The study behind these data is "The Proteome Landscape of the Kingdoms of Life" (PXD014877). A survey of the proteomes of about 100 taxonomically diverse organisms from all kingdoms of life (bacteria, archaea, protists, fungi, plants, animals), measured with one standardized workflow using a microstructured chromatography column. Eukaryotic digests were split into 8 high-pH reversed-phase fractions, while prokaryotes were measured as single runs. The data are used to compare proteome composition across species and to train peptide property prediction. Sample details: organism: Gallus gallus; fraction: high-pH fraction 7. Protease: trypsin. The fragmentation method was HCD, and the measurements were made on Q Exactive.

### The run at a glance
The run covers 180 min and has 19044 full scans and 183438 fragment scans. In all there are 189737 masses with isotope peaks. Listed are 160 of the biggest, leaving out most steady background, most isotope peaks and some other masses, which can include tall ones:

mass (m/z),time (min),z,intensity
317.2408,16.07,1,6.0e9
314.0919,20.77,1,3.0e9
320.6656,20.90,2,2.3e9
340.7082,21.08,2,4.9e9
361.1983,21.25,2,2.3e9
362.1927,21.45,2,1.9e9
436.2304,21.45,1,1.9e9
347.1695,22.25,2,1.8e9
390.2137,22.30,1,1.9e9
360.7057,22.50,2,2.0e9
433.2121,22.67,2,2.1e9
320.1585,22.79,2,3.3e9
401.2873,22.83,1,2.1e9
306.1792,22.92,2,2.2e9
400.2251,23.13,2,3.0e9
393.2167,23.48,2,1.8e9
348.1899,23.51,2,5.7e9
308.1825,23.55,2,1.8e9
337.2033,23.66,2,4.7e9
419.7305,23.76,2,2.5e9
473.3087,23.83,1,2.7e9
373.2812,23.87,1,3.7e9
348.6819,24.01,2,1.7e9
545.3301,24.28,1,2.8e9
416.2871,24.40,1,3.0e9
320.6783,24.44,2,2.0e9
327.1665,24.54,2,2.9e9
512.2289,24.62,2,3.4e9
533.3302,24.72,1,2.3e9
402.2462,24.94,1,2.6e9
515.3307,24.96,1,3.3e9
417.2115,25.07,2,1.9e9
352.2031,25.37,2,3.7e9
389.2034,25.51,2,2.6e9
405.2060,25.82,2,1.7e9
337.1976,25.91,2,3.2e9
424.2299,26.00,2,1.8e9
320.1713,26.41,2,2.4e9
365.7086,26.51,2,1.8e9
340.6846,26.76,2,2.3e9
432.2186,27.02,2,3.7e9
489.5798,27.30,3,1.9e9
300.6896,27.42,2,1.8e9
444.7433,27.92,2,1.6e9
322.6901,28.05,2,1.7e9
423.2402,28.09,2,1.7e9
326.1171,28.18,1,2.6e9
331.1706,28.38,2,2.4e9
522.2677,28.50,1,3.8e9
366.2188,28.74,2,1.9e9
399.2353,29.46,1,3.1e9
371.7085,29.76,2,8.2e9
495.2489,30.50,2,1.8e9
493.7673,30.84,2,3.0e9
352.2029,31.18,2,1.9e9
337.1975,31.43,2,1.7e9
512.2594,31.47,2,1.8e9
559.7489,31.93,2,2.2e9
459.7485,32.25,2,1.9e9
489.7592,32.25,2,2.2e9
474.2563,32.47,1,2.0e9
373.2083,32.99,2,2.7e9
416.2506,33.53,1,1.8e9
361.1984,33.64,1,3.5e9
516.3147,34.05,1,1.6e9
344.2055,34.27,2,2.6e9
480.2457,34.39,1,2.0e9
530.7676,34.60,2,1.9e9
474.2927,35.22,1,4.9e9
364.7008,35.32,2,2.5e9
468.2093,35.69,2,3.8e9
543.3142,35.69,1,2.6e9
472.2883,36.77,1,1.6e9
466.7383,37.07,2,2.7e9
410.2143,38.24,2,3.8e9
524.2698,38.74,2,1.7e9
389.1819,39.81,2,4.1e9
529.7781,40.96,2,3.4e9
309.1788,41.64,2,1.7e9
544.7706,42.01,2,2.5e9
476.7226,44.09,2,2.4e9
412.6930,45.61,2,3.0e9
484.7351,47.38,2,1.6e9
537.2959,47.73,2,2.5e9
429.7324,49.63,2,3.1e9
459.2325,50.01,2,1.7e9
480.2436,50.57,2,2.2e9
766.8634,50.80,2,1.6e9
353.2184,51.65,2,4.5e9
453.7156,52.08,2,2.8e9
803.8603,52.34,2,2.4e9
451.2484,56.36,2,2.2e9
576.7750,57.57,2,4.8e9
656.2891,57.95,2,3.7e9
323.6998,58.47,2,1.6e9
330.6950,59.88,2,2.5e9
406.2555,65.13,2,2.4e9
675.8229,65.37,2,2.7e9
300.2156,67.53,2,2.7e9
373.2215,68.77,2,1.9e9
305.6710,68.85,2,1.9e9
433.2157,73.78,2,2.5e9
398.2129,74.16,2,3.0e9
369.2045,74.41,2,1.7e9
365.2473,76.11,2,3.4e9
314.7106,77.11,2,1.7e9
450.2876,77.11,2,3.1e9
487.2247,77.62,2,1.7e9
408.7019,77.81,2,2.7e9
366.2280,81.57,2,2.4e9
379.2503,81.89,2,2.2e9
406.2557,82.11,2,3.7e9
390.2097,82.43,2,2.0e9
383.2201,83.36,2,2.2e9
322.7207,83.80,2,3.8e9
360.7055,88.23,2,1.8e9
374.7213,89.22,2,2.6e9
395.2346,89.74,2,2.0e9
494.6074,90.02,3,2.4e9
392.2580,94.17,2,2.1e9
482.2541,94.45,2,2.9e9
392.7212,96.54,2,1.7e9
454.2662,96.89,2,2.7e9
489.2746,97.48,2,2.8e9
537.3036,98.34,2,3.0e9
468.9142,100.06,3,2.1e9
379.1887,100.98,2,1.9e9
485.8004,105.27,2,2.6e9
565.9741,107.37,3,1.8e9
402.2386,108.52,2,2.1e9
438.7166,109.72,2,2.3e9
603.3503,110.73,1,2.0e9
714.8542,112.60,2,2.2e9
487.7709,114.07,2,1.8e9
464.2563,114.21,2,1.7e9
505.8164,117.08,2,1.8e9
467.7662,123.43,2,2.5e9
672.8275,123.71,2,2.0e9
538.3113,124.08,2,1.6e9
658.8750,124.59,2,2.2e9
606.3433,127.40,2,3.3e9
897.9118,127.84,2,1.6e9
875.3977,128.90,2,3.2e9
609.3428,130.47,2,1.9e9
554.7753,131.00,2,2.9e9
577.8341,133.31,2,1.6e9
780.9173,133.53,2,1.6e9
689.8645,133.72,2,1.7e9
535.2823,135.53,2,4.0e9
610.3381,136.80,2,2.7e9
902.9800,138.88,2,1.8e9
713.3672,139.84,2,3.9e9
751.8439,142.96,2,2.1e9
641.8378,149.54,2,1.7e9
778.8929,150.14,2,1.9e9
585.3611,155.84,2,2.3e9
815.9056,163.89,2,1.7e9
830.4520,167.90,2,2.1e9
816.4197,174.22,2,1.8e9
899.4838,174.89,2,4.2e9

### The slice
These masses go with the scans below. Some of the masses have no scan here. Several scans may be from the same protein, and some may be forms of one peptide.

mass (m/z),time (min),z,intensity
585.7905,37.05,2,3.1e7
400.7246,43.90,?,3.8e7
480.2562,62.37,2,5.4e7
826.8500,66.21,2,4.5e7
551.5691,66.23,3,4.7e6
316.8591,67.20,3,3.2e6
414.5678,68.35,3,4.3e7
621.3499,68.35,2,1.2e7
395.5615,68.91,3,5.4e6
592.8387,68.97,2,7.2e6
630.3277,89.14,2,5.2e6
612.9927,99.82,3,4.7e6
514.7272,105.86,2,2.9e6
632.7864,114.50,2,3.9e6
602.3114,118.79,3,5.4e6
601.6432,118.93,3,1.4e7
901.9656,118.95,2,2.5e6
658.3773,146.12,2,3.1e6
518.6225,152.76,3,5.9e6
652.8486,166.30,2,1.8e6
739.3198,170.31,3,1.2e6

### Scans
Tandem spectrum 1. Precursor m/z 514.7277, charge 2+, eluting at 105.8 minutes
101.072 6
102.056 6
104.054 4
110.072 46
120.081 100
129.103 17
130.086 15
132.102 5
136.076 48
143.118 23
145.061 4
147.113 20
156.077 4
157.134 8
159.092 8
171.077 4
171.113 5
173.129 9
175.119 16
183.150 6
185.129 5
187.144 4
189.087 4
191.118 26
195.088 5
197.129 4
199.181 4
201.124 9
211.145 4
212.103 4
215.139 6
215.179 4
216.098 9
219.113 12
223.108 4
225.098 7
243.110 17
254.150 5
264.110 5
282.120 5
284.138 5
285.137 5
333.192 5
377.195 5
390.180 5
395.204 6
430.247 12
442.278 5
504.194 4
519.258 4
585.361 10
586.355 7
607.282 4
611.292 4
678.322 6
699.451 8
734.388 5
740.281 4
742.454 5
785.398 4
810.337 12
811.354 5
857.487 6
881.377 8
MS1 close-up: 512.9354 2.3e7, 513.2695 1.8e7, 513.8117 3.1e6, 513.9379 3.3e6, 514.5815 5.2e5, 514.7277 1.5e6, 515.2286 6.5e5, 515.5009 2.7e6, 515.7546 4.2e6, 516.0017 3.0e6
Peptide call: FAGSEFFHS
Posterior probability: 0.55
Other candidates: nothing close
Fragment annotation:
- 102.056: imm E
- 110.072: imm H
- 120.081: imm F
- 191.118: a2
- 216.098: int(AGS)
- 219.113: b2
- 225.098: y2-H2O
- 243.110: y2
- 390.180: y3
- 810.337: y7
- 881.377: y8

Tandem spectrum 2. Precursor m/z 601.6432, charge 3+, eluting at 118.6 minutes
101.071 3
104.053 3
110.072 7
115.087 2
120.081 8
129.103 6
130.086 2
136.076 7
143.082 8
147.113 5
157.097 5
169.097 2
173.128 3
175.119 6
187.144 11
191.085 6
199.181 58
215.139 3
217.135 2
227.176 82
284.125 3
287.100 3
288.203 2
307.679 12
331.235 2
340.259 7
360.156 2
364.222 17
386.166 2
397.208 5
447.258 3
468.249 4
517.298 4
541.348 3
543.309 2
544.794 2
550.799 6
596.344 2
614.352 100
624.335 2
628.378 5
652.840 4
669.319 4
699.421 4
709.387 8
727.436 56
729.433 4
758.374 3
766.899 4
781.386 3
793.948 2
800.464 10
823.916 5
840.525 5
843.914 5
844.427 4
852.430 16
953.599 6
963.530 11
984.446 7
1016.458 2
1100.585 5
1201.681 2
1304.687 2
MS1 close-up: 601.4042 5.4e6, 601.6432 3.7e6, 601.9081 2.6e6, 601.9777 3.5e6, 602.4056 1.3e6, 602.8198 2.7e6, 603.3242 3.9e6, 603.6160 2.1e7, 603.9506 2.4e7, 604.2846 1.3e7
Peptide call: VGNDLGFHYTASGPLVR
Posterior probability: 0.99
Other candidates: nothing close
Fragment annotation:
- 110.072: imm H
- 120.081: imm F
- 129.103: a2
- 136.076: imm Y
- 157.097: b2
- 175.119: y1
- 287.100: int(GND)
- 386.166: b4
- 541.348: y5
- 550.799: y10(2+)
- 624.335: y11(2+)
- 628.378: y6
- 652.840: y12(2+)
- 699.421: y7
- 709.387: y13(2+)
- 758.374: y14-NH3(2+)
- 766.899: y14(2+)
- 800.464: y8
- 823.916: y15(2+)
- 843.914: y16-NH3(2+)
- 852.430: y16(2+)
- 963.530: y9
- 1100.585: y10
- 1304.687: y12

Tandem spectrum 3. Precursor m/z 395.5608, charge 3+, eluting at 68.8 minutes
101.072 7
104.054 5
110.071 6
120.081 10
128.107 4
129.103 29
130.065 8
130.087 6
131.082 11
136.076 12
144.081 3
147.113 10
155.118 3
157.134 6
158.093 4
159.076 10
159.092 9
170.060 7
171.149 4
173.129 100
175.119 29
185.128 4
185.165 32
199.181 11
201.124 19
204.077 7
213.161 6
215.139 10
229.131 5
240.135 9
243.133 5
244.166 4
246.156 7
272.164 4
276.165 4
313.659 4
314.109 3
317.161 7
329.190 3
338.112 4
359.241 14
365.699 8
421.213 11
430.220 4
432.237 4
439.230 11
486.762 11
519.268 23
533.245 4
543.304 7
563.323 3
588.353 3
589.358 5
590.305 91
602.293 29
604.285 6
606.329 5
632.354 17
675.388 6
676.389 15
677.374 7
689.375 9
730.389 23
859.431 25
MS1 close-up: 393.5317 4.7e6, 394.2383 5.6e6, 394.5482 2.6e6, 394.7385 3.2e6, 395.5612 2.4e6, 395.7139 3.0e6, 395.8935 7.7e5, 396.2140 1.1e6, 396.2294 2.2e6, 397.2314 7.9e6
Peptide call: VLIEKYYTR
Posterior probability: 0.50
Other candidates: VIIEKYYTR [0.50]
The sequence fits with Ile and with Leu.
Fragment annotation (first sequence):
- 136.076: imm Y
- 158.093: y1-NH3
- 175.119: y1
- 185.165: a2
- 213.161: b2
- 276.165: y2
- 365.699: y5(2+)
- 430.220: y6(2+)
- 439.230: y3
- 486.762: y7(2+)
- 543.304: y8(2+)
- 602.293: y4
- 730.389: y5
- 859.431: y6

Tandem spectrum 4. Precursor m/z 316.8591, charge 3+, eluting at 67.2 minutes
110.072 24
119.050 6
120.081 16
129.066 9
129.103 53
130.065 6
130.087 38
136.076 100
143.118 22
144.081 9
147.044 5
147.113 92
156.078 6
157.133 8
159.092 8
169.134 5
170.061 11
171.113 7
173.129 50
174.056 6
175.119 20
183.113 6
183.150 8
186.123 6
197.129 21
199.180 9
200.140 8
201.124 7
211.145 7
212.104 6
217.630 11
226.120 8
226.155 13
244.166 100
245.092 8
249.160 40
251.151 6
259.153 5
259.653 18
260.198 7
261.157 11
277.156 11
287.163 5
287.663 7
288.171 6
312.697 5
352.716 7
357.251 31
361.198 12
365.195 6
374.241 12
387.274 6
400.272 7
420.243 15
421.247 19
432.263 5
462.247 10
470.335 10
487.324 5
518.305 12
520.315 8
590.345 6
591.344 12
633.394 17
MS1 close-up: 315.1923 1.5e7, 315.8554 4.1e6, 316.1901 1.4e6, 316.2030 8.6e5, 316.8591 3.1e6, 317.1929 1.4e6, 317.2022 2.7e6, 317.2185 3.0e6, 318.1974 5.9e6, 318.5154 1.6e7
Peptide call: PNLHILNK
Posterior probability: 0.80
Other candidates: nothing close
Fragment annotation:
- 110.072: imm H
- 129.103: y1-H2O
- 130.087: y1-NH3
- 147.113: y1
- 212.104: b2
- 244.166: y4(2+)
- 261.157: y2
- 288.171: b5(2+)
- 312.697: y5(2+)
- 365.195: int(NLH)
- 374.241: y3
- 462.247: b4
- 487.324: y4

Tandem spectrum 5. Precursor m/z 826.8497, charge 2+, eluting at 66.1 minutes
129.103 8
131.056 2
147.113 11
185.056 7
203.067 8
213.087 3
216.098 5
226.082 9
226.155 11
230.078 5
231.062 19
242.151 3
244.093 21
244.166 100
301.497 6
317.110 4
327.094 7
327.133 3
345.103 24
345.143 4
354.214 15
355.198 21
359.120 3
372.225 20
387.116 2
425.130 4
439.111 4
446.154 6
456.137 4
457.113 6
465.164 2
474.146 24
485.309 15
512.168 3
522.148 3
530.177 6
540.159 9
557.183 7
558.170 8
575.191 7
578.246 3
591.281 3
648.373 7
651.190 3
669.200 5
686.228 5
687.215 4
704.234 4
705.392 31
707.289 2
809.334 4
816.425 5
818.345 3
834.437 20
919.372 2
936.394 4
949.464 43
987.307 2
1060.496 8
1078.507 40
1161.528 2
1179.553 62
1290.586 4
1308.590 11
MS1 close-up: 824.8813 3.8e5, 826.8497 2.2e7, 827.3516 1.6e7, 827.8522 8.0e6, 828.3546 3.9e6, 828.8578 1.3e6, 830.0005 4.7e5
Peptide call: DDNETEDEGYLQPK
Posterior probability: 0.99
Other candidates: nothing close
Fragment annotation:
- 129.103: y1-H2O
- 147.113: y1
- 203.067: a2
- 216.098: int(NE-CO)
- 226.082: int(NE-H2O)
- 226.155: y2-H2O
- 230.078: int(DN)
- 231.062: b2
- 242.151: int(LQ)
- 244.093: int(NE)
- 244.166: y2
- 317.110: a3
- 327.094: b3-H2O
- 345.103: b3
- 345.143: int(NET)
- 354.214: y3-H2O
- 355.198: y3-NH3
- 359.120: int(DNE)
- 372.225: y3
- 446.154: a4
- 456.137: b4-H2O
- 465.164: int(DEGY)
- 474.146: b4
- 485.309: y4
- 557.183: b5-H2O
- 558.170: b5-NH3
- 575.191: b5
- 648.373: y5
- 686.228: b6-H2O
- 687.215: b6-NH3
- 704.234: b6
- 705.392: y6
- 816.425: y7-H2O
- 818.345: parent-NH3(2+)
- 834.437: y7
- 949.464: y8
- 1060.496: y9-H2O
- 1078.507: y9
- 1179.553: y10
- 1290.586: y11-H2O
- 1308.590: y11

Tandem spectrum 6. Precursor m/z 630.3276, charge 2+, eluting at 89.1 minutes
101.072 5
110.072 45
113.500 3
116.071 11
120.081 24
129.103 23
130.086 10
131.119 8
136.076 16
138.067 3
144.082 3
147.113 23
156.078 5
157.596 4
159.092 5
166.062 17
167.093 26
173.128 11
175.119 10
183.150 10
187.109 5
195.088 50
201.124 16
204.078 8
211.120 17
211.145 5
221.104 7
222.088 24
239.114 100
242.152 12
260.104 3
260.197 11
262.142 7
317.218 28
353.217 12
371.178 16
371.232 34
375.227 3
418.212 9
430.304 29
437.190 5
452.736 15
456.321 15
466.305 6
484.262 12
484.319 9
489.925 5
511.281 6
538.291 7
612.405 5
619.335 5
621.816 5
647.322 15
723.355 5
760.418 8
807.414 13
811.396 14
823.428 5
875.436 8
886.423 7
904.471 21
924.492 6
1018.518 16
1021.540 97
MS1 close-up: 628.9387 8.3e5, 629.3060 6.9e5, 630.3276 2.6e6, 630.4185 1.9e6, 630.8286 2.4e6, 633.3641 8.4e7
Peptide call: THPIC[Carbamidomethyl]LYLDK
Posterior probability: 0.99
Other candidates: nothing close
Fragment annotation:
- 110.072: imm H
- 129.103: y1-H2O
- 130.086: y1-NH3
- 136.076: imm Y
- 147.113: y1
- 211.120: a2
- 221.104: b2-H2O
- 239.114: b2
- 262.142: y2
- 371.178: int(PIC[Carbamidomethyl])
- 375.227: y3
- 437.190: int(C[Carbamidomethyl]LY)
- 484.262: int(PIC[Carbamidomethyl]L)
- 511.281: y8(2+)
- 538.291: y4
- 621.816: parent-NH3(2+)
- 647.322: int(PIC[Carbamidomethyl]LY)
- 811.396: y6
- 924.492: y7
- 1021.540: y8

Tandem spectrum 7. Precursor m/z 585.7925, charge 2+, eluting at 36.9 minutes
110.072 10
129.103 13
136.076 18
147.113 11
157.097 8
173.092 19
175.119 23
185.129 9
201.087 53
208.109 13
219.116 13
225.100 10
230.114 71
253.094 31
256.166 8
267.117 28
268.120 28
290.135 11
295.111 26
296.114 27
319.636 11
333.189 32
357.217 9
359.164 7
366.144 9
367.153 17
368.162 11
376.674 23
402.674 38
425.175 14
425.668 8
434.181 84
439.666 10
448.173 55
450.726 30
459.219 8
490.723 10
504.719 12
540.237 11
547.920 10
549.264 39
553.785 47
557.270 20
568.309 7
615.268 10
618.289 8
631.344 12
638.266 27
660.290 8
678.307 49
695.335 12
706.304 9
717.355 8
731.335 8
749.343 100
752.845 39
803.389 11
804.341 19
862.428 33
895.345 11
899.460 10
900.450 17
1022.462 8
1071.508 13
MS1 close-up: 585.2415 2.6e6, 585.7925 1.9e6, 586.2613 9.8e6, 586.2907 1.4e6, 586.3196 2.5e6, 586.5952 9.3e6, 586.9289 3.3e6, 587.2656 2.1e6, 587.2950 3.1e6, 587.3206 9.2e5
Peptide call: VGGGPGDAADVQK
Posterior probability: 0.90
Other candidates: nothing close
Fragment annotation:
- 129.103: a2
- 147.113: y1
- 157.097: b2
- 357.217: y3-NH3
- 450.726: y9(2+)
- 540.237: b7
- 631.344: y6
- 803.389: y8
- 900.450: y9
- 1071.508: y12

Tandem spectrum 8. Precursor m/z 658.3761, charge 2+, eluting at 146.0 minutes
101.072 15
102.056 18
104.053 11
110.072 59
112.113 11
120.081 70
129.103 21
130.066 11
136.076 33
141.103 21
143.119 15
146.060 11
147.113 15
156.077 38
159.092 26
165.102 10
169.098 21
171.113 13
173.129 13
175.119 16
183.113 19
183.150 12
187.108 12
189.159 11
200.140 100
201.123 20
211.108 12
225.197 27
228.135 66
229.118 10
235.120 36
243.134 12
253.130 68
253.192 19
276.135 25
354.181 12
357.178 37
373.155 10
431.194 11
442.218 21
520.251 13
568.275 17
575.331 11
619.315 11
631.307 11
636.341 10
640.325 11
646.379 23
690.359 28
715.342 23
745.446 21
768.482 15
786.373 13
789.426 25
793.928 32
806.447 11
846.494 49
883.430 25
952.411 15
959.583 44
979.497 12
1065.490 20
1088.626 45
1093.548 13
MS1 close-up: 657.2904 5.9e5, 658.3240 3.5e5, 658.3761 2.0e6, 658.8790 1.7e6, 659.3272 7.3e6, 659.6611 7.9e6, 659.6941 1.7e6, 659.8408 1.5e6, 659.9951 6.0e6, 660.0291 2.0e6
Peptide call: unknown

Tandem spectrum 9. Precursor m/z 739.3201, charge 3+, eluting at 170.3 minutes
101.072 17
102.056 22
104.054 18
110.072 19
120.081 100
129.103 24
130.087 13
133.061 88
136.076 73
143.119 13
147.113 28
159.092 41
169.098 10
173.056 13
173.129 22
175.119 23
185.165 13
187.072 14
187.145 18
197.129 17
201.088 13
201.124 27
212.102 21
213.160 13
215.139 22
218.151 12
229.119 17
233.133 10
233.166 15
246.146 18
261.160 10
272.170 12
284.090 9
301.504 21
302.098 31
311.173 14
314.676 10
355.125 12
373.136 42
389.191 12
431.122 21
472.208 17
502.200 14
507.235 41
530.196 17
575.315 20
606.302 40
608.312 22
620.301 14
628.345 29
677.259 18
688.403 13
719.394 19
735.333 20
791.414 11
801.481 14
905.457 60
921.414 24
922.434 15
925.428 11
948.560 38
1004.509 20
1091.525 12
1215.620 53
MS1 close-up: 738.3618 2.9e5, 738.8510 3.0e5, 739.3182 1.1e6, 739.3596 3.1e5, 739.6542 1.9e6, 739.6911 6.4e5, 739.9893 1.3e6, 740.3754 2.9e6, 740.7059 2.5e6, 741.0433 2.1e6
Peptide call: no reliable match

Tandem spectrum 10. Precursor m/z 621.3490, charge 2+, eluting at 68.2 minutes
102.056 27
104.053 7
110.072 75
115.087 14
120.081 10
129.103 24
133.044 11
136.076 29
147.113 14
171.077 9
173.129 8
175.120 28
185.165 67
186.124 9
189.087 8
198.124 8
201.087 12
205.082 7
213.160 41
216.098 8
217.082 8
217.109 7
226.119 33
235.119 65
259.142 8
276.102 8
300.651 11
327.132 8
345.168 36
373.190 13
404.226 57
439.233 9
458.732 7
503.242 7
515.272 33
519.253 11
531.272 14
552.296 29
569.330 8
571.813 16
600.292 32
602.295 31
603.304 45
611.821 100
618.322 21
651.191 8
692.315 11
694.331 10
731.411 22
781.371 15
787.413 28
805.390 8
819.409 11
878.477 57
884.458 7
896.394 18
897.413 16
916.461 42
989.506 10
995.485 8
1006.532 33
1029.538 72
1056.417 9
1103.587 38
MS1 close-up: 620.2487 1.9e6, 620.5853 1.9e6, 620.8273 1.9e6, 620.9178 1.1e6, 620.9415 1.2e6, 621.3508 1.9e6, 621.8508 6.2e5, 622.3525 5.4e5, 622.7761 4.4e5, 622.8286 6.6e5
Peptide call: VIIEK[Carbamidomethyl]YYTR
Posterior probability: 0.75
Other candidates: nothing close
Fragment annotation:
- 102.056: imm E
- 136.076: imm Y
- 175.120: y1
- 185.165: a2
- 213.160: b2
- 259.142: y2-NH3
- 439.233: y3
- 458.732: y6(2+)
- 515.272: y7(2+)
- 571.813: y8(2+)
- 602.295: y4
- 787.413: y5
- 916.461: y6
- 1029.538: y7

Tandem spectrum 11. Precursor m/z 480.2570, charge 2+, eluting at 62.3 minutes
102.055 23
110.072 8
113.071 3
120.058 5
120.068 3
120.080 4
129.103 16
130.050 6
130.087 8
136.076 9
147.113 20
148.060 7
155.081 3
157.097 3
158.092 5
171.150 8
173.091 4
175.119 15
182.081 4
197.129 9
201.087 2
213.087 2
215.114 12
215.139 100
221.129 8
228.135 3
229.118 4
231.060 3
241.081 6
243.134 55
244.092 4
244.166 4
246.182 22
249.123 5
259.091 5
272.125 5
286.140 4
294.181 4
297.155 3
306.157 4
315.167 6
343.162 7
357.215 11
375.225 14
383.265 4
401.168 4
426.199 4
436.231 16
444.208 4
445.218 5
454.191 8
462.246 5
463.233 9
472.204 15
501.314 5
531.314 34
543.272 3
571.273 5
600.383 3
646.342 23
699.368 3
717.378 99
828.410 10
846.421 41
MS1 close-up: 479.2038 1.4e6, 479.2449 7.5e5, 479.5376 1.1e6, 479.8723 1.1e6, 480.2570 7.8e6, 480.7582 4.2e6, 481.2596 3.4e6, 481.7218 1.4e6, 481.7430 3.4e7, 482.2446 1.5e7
Peptide call: LEADGVEVK
Posterior probability: 0.99
Other candidates: nothing close
Fragment annotation:
- 102.055: imm E
- 129.103: y1-H2O
- 130.087: y1-NH3
- 147.113: y1
- 157.097: int(GV)
- 173.091: int(EA-CO)
- 201.087: int(EA)
- 215.139: a2
- 229.118: int(VE)
- 243.134: b2
- 244.092: int(ADG)
- 246.182: y2
- 272.125: int(DGV)
- 286.140: int(GVE)
- 343.162: int(ADGV)
- 357.215: y3-H2O
- 375.225: y3
- 401.168: int(DGVE)
- 531.314: y5
- 646.342: y6
- 699.368: y7-H2O
- 717.378: y7
- 828.410: y8-H2O
- 846.421: y8

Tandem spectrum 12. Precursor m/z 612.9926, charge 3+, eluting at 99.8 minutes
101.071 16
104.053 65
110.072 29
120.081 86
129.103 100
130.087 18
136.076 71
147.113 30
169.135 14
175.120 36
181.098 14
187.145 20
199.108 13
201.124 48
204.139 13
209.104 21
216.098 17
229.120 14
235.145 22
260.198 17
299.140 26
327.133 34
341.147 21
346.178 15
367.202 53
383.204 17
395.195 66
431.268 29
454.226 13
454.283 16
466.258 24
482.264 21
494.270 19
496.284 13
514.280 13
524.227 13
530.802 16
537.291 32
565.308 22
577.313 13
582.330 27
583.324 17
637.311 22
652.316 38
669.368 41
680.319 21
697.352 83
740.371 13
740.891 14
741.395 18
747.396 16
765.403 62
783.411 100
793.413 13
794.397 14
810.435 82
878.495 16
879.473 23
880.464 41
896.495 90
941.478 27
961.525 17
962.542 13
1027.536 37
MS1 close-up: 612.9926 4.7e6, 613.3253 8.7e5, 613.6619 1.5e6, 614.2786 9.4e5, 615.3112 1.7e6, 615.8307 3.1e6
Peptide call: DLKPENIMLNSQGHIK
Posterior probability: 0.99
Other candidates: nothing close
Fragment annotation:
- 101.071: imm Q
- 104.053: imm M
- 110.072: imm H
- 129.103: y1-H2O
- 130.087: y1-NH3
- 147.113: y1
- 201.124: a2
- 216.098: int(SQ)
- 229.120: b2
- 260.198: y2
- 341.147: int(PEN)
- 383.204: y7-H2O(2+)
- 454.283: y4
- 582.330: y5
- 669.368: y6
- 680.319: b6-NH3
- 697.352: b6
- 740.891: y13(2+)
- 741.395: y13(2+) 13C
- 765.403: y7-H2O
- 783.411: y7
- 793.413: b7-NH3
- 810.435: b7
- 878.495: y8-H2O
- 879.473: y8-NH3
- 896.495: y8
- 941.478: b8
- 1027.536: y9

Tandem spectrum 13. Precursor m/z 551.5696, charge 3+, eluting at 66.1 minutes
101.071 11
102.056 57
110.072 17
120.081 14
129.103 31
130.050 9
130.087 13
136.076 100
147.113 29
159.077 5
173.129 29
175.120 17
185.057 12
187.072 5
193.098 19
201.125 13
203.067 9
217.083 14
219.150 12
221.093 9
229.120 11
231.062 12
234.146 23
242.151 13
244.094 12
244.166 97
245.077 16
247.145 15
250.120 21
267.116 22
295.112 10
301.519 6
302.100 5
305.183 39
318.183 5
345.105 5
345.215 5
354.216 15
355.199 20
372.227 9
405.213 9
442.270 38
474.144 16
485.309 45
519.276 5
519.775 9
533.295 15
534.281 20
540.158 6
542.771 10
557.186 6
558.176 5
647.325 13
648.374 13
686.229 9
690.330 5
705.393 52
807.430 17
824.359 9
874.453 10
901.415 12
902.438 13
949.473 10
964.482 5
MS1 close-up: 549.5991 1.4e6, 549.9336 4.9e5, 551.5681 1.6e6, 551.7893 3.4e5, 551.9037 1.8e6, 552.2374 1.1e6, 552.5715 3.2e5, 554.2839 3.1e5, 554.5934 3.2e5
The same neutral mass as scan 5, in a different charge state and at about the same time. Shared peaks include that scan's b4, y1, y2, y3, y4, y5, y6 and y8.
Peptide call: DDNETEDEGYLQPK
Posterior probability: 0.99
Other candidates: nothing close
Fragment annotation:
- 101.071: imm Q
- 102.056: imm E
- 129.103: y1-H2O
- 130.087: y1-NH3
- 136.076: imm Y
- 147.113: y1
- 203.067: a2
- 231.062: b2
- 244.166: y2
- 302.100: int(DEG)
- 345.105: b3
- 354.216: y3-H2O
- 355.199: y3-NH3
- 372.227: y3
- 405.213: int(YLQ)
- 474.144: b4
- 485.309: y4
- 557.186: b5-H2O
- 558.176: b5-NH3
- 648.374: y5
- 686.229: b6-H2O
- 705.393: y6
- 949.473: y8

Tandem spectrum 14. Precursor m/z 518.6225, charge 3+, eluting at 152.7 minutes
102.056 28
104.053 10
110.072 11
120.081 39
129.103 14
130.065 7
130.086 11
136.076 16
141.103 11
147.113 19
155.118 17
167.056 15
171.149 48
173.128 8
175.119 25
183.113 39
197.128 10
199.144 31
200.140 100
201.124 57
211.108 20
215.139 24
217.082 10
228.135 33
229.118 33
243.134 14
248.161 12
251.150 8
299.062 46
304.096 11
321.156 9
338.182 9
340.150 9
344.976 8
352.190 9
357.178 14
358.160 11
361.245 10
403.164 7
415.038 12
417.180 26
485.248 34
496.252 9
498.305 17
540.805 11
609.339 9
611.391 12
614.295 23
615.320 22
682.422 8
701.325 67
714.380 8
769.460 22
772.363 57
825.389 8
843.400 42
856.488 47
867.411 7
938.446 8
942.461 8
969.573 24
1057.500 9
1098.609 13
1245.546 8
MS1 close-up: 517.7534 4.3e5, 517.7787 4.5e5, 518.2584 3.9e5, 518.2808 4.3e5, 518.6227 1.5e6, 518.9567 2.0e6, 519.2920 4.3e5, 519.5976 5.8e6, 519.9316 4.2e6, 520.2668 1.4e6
Peptide call: NLEVELSSALHITK
Posterior probability: 0.99
Other candidates: nothing close
Fragment annotation:
- 102.056: imm E
- 110.072: imm H
- 129.103: y1-H2O
- 130.086: y1-NH3
- 147.113: y1
- 200.140: a2
- 211.108: b2-NH3
- 228.135: b2
- 248.161: y2
- 340.150: b3-NH3
- 357.178: b3
- 358.160: int(EVE)
- 361.245: y3
- 498.305: y4
- 540.805: y10-H2O(2+)
- 611.391: y5
- 682.422: y6
- 769.460: y7
- 856.488: y8
- 969.573: y9
- 1098.609: y10
Likely also present: VVIGMDVAASEFYR (3+, m/z 519.60): y1 175.119, b2 199.144, y2 338.182, y3 485.248, y4 614.295, b6 615.320, y5 701.325, y6 772.363, y7 843.400, y9 1057.500

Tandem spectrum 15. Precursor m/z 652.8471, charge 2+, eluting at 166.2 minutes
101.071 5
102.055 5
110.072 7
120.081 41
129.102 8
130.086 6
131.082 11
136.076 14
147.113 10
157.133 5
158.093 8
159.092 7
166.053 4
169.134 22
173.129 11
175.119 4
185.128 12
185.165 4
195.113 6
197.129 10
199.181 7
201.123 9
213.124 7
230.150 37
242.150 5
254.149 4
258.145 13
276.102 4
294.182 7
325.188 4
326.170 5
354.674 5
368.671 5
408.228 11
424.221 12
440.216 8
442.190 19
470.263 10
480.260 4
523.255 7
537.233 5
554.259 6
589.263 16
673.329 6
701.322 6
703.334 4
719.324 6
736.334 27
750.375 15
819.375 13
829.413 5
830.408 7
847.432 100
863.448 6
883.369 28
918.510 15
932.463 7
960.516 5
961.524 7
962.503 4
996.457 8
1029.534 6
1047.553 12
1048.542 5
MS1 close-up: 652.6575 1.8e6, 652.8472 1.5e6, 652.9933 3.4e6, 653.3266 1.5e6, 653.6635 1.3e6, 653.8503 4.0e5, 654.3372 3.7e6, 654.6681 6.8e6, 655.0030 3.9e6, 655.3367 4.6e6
Peptide call: no peptide assigned
Several fragments fit a peptide of similar m/z: LAM[Oxidation]QEFM[Oxidation]ILPVGADNFK (3+, m/z 652.66): y1 147.113, b2 185.128, y2 294.182, b5 589.263, b6 736.334, y7 750.375, y8 847.432, b7 883.369, y9 960.516, b8 996.457

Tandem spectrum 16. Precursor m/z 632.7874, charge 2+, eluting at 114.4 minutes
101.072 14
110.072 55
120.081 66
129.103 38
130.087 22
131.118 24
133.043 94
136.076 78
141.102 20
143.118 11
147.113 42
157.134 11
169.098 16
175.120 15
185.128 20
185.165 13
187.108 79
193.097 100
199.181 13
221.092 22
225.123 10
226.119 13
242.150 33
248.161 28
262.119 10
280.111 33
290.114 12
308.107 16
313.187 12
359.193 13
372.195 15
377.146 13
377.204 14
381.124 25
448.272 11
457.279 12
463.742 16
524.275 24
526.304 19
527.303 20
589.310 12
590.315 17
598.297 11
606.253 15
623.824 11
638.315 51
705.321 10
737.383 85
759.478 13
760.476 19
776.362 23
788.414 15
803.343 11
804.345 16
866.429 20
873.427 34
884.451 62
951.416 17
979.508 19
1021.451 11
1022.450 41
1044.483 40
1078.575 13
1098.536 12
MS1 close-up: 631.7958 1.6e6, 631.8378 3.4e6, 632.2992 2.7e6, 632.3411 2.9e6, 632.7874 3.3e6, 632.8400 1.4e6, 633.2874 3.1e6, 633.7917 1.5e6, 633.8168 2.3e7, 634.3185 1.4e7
Peptide call: GYC[Carbamidomethyl]FVNFETK
Posterior probability: 0.99
Other candidates: nothing close
Fragment annotation:
- 120.081: imm F
- 129.103: y1-H2O
- 130.087: y1-NH3
- 133.043: imm C(cam)
- 136.076: imm Y
- 147.113: y1
- 193.097: a2
- 221.092: b2
- 248.161: y2
- 262.119: int(NF)
- 280.111: int(C[Carbamidomethyl]F-CO)
- 308.107: int(C[Carbamidomethyl]F)
- 359.193: y3-H2O
- 377.204: y3
- 381.124: b3
- 524.275: y4
- 638.315: y5
- 737.383: y6
- 884.451: y7
- 1044.483: y8

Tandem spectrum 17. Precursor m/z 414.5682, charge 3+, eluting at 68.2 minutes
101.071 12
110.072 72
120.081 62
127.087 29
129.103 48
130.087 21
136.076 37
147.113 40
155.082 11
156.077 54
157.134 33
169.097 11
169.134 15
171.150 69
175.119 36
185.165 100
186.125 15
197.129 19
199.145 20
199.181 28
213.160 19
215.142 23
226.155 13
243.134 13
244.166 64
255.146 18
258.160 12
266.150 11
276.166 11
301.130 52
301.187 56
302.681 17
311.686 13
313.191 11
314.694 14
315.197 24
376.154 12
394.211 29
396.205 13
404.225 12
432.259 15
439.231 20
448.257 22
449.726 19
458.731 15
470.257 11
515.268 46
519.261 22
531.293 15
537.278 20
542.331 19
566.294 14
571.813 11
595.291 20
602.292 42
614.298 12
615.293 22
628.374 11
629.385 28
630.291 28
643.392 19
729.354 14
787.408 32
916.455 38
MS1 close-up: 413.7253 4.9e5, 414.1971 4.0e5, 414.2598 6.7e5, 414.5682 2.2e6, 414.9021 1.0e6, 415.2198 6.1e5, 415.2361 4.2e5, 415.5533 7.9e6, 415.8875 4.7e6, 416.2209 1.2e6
Peptide call: VIIEK[Carbamidomethyl]YYTR
Posterior probability: 0.90
Other candidates: nothing close
Fragment annotation:
- 136.076: imm Y
- 175.119: y1
- 185.165: a2
- 213.160: b2
- 258.160: y2-H2O
- 276.166: y2
- 394.211: y5(2+)
- 439.231: y3
- 449.726: y6-H2O(2+)
- 458.731: y6(2+)
- 515.268: y7(2+)
- 571.813: y8(2+)
- 602.292: y4
- 787.408: y5
- 916.455: y6

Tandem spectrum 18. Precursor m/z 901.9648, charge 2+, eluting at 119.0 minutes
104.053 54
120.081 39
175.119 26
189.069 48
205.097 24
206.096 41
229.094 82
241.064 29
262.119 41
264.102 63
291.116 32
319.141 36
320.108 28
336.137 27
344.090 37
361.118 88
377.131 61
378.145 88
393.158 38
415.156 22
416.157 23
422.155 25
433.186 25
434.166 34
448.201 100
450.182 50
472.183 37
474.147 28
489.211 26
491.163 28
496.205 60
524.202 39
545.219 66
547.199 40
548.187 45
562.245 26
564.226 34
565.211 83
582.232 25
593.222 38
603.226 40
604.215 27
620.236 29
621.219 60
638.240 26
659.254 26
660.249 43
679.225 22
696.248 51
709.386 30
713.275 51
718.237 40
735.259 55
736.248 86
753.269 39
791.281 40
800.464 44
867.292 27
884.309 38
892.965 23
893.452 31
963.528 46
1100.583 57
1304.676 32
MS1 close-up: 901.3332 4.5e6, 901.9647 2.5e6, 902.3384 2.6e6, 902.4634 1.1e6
The same neutral mass as scan 2, in a different charge state and at about the same time. The peaks in common include that scan's y1, y8, y9, y10, y12 and y13(2+).
Peptide call: VGNDLGFHYTASGPLVR
Posterior probability: 0.90
Other candidates: nothing close
Fragment annotation:
- 120.081: imm F
- 175.119: y1
- 709.386: y13(2+)
- 800.464: y8
- 892.965: parent-H2O(2+)
- 893.452: parent-NH3(2+)
- 963.528: y9
- 1100.583: y10
- 1304.676: y12

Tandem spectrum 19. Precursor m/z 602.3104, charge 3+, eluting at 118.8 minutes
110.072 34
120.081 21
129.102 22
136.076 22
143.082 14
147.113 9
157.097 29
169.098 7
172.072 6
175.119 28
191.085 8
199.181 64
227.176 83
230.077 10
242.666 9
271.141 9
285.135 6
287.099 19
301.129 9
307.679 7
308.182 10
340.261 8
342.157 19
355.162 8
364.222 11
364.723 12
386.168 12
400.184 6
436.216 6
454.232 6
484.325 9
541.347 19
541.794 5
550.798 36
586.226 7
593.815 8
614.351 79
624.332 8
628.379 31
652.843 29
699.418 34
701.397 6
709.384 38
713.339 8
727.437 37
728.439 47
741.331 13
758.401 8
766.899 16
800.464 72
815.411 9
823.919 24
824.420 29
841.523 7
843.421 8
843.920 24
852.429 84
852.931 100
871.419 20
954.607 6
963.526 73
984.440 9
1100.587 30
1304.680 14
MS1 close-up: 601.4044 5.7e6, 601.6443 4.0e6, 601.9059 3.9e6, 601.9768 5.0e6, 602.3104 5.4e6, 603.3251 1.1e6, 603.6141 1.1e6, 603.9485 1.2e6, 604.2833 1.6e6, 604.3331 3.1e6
Peptide call: VGNDLGFHYTASGPLVR at M+2
Posterior probability: 0.99
Other candidates: nothing close
Fragment annotation:
- 110.072: imm H
- 120.081: imm F
- 129.102: a2
- 136.076: imm Y
- 157.097: b2
- 172.072: int(GN)
- 175.119: y1
- 230.077: int(ND)
- 242.666: y4(2+)
- 271.141: b3
- 285.135: int(FH)
- 287.099: int(GND)
- 301.129: int(HY)
- 342.157: int(GFH)
- 386.168: b4
- 400.184: int(GNDL)
- 484.325: y4
- 541.347: y5
- 541.794: y10-H2O(2+)
- 550.798: y10(2+)
- 624.332: y11(2+)
- 628.379: y6
- 652.843: y12(2+)
- 699.418: y7
- 709.384: y13(2+)
- 766.899: y14(2+)
- 800.464: y8
- 815.411: y15-NH3(2+)
- 823.919: y15(2+)
- 824.420: y15(2+) 13C
- 843.421: y16-H2O(2+)
- 843.920: y16-NH3(2+)
- 852.429: y16(2+)
- 852.931: y16(2+) 13C
- 963.526: y9
- 1100.587: y10
- 1304.680: y12

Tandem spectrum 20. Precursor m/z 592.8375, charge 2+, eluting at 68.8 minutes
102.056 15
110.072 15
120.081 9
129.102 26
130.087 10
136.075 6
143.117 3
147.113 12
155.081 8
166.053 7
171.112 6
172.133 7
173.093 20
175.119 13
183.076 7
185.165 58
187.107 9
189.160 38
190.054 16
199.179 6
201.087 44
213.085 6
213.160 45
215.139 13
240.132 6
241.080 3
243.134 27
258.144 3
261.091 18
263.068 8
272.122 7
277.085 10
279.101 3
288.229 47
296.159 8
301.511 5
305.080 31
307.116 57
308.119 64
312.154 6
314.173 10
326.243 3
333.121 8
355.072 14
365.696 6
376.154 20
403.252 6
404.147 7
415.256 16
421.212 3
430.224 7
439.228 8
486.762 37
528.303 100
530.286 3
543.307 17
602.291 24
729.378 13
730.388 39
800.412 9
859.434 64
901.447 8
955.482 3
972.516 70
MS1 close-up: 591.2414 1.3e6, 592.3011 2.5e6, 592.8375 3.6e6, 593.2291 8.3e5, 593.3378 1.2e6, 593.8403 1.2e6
Peptide call: VLIEKYYTR
Posterior probability: 0.50
Other candidates: VIIEKYYTR [0.50]
The sequence fits with Ile and with Leu.
Fragment annotation (first sequence):
- 102.056: imm E
- 136.075: imm Y
- 175.119: y1
- 185.165: a2
- 213.160: b2
- 326.243: b3
- 365.696: y5(2+)
- 421.212: y3-H2O
- 430.224: y6(2+)
- 439.228: y3
- 486.762: y7(2+)
- 543.307: y8(2+)
- 602.291: y4
- 730.388: y5
- 859.434: y6
- 955.482: y7-NH3
- 972.516: y7

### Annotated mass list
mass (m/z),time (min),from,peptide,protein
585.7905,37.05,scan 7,VGGGPGDAADVQK,RPS6KB2
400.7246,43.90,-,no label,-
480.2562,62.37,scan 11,LEADGVEVK,IK cytokine (Q5ZHM2)
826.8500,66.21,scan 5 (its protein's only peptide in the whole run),DDNETEDEGYLQPK,ZCCHC8 (rests on one peptide)
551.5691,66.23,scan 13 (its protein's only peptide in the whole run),DDNETEDEGYLQPK,ZCCHC8 (rests on one peptide)
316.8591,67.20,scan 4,PNLHILNK (uncertain),-
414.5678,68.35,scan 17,VIIEK[Carbamidomethyl]YYTR,RPS17 (or a close relative)
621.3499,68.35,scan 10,VIIEK[Carbamidomethyl]YYTR (uncertain),"RPS17 (or a close relative), if the peptide is right"
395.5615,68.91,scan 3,VLIEKYYTR (I or L uncertain),RPS17 (or a close relative)
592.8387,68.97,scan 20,VLIEKYYTR (I or L uncertain),RPS17 (or a close relative)
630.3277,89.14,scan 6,THPIC[Carbamidomethyl]LYLDK,UHRF1BP1
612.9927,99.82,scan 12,DLKPENIMLNSQGHIK,RPS6KB2
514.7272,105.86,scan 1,FAGSEFFHS (uncertain),"UHRF1BP1, if the peptide is right"
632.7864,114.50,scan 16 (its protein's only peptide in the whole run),GYC[Carbamidomethyl]FVNFETK,RBM18 (rests on one peptide)
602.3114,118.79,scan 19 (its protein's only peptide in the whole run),VGNDLGFHYTASGPLVR at M+2,LIAS (rests on one peptide)
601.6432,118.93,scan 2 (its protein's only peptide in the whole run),VGNDLGFHYTASGPLVR,LIAS (rests on one peptide)
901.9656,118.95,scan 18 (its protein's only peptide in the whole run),VGNDLGFHYTASGPLVR,LIAS (rests on one peptide)
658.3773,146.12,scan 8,no label,-
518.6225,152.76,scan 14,NLEVELSSALHITK,UHRF1BP1
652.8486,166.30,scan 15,no label,-
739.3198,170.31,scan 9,no label,-

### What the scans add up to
- Scans 3, 17 and 20: 2 peptides of Small ribosomal subunit protein eS17 (RPS17, P08636). These scans cover residues 15-23 of its 135 residues. Each could also come from a close relative. Scan 10 may belong here too.
- Scans 6 and 14: 2 peptides of Bridge-like lipid transfer protein family member 3A (UHRF1BP1, A0A8V1A5B7). These scans cover residues 77-86 and 1039-1052 of its 1468 residues. Scan 1 may belong here too.
- Scans 7 and 12: 2 peptides of Ribosomal protein S6 kinase beta-2 (RPS6KB2, A0A8V0ZQJ2). These scans cover residues 190-205 and 308-320 of its 569 residues.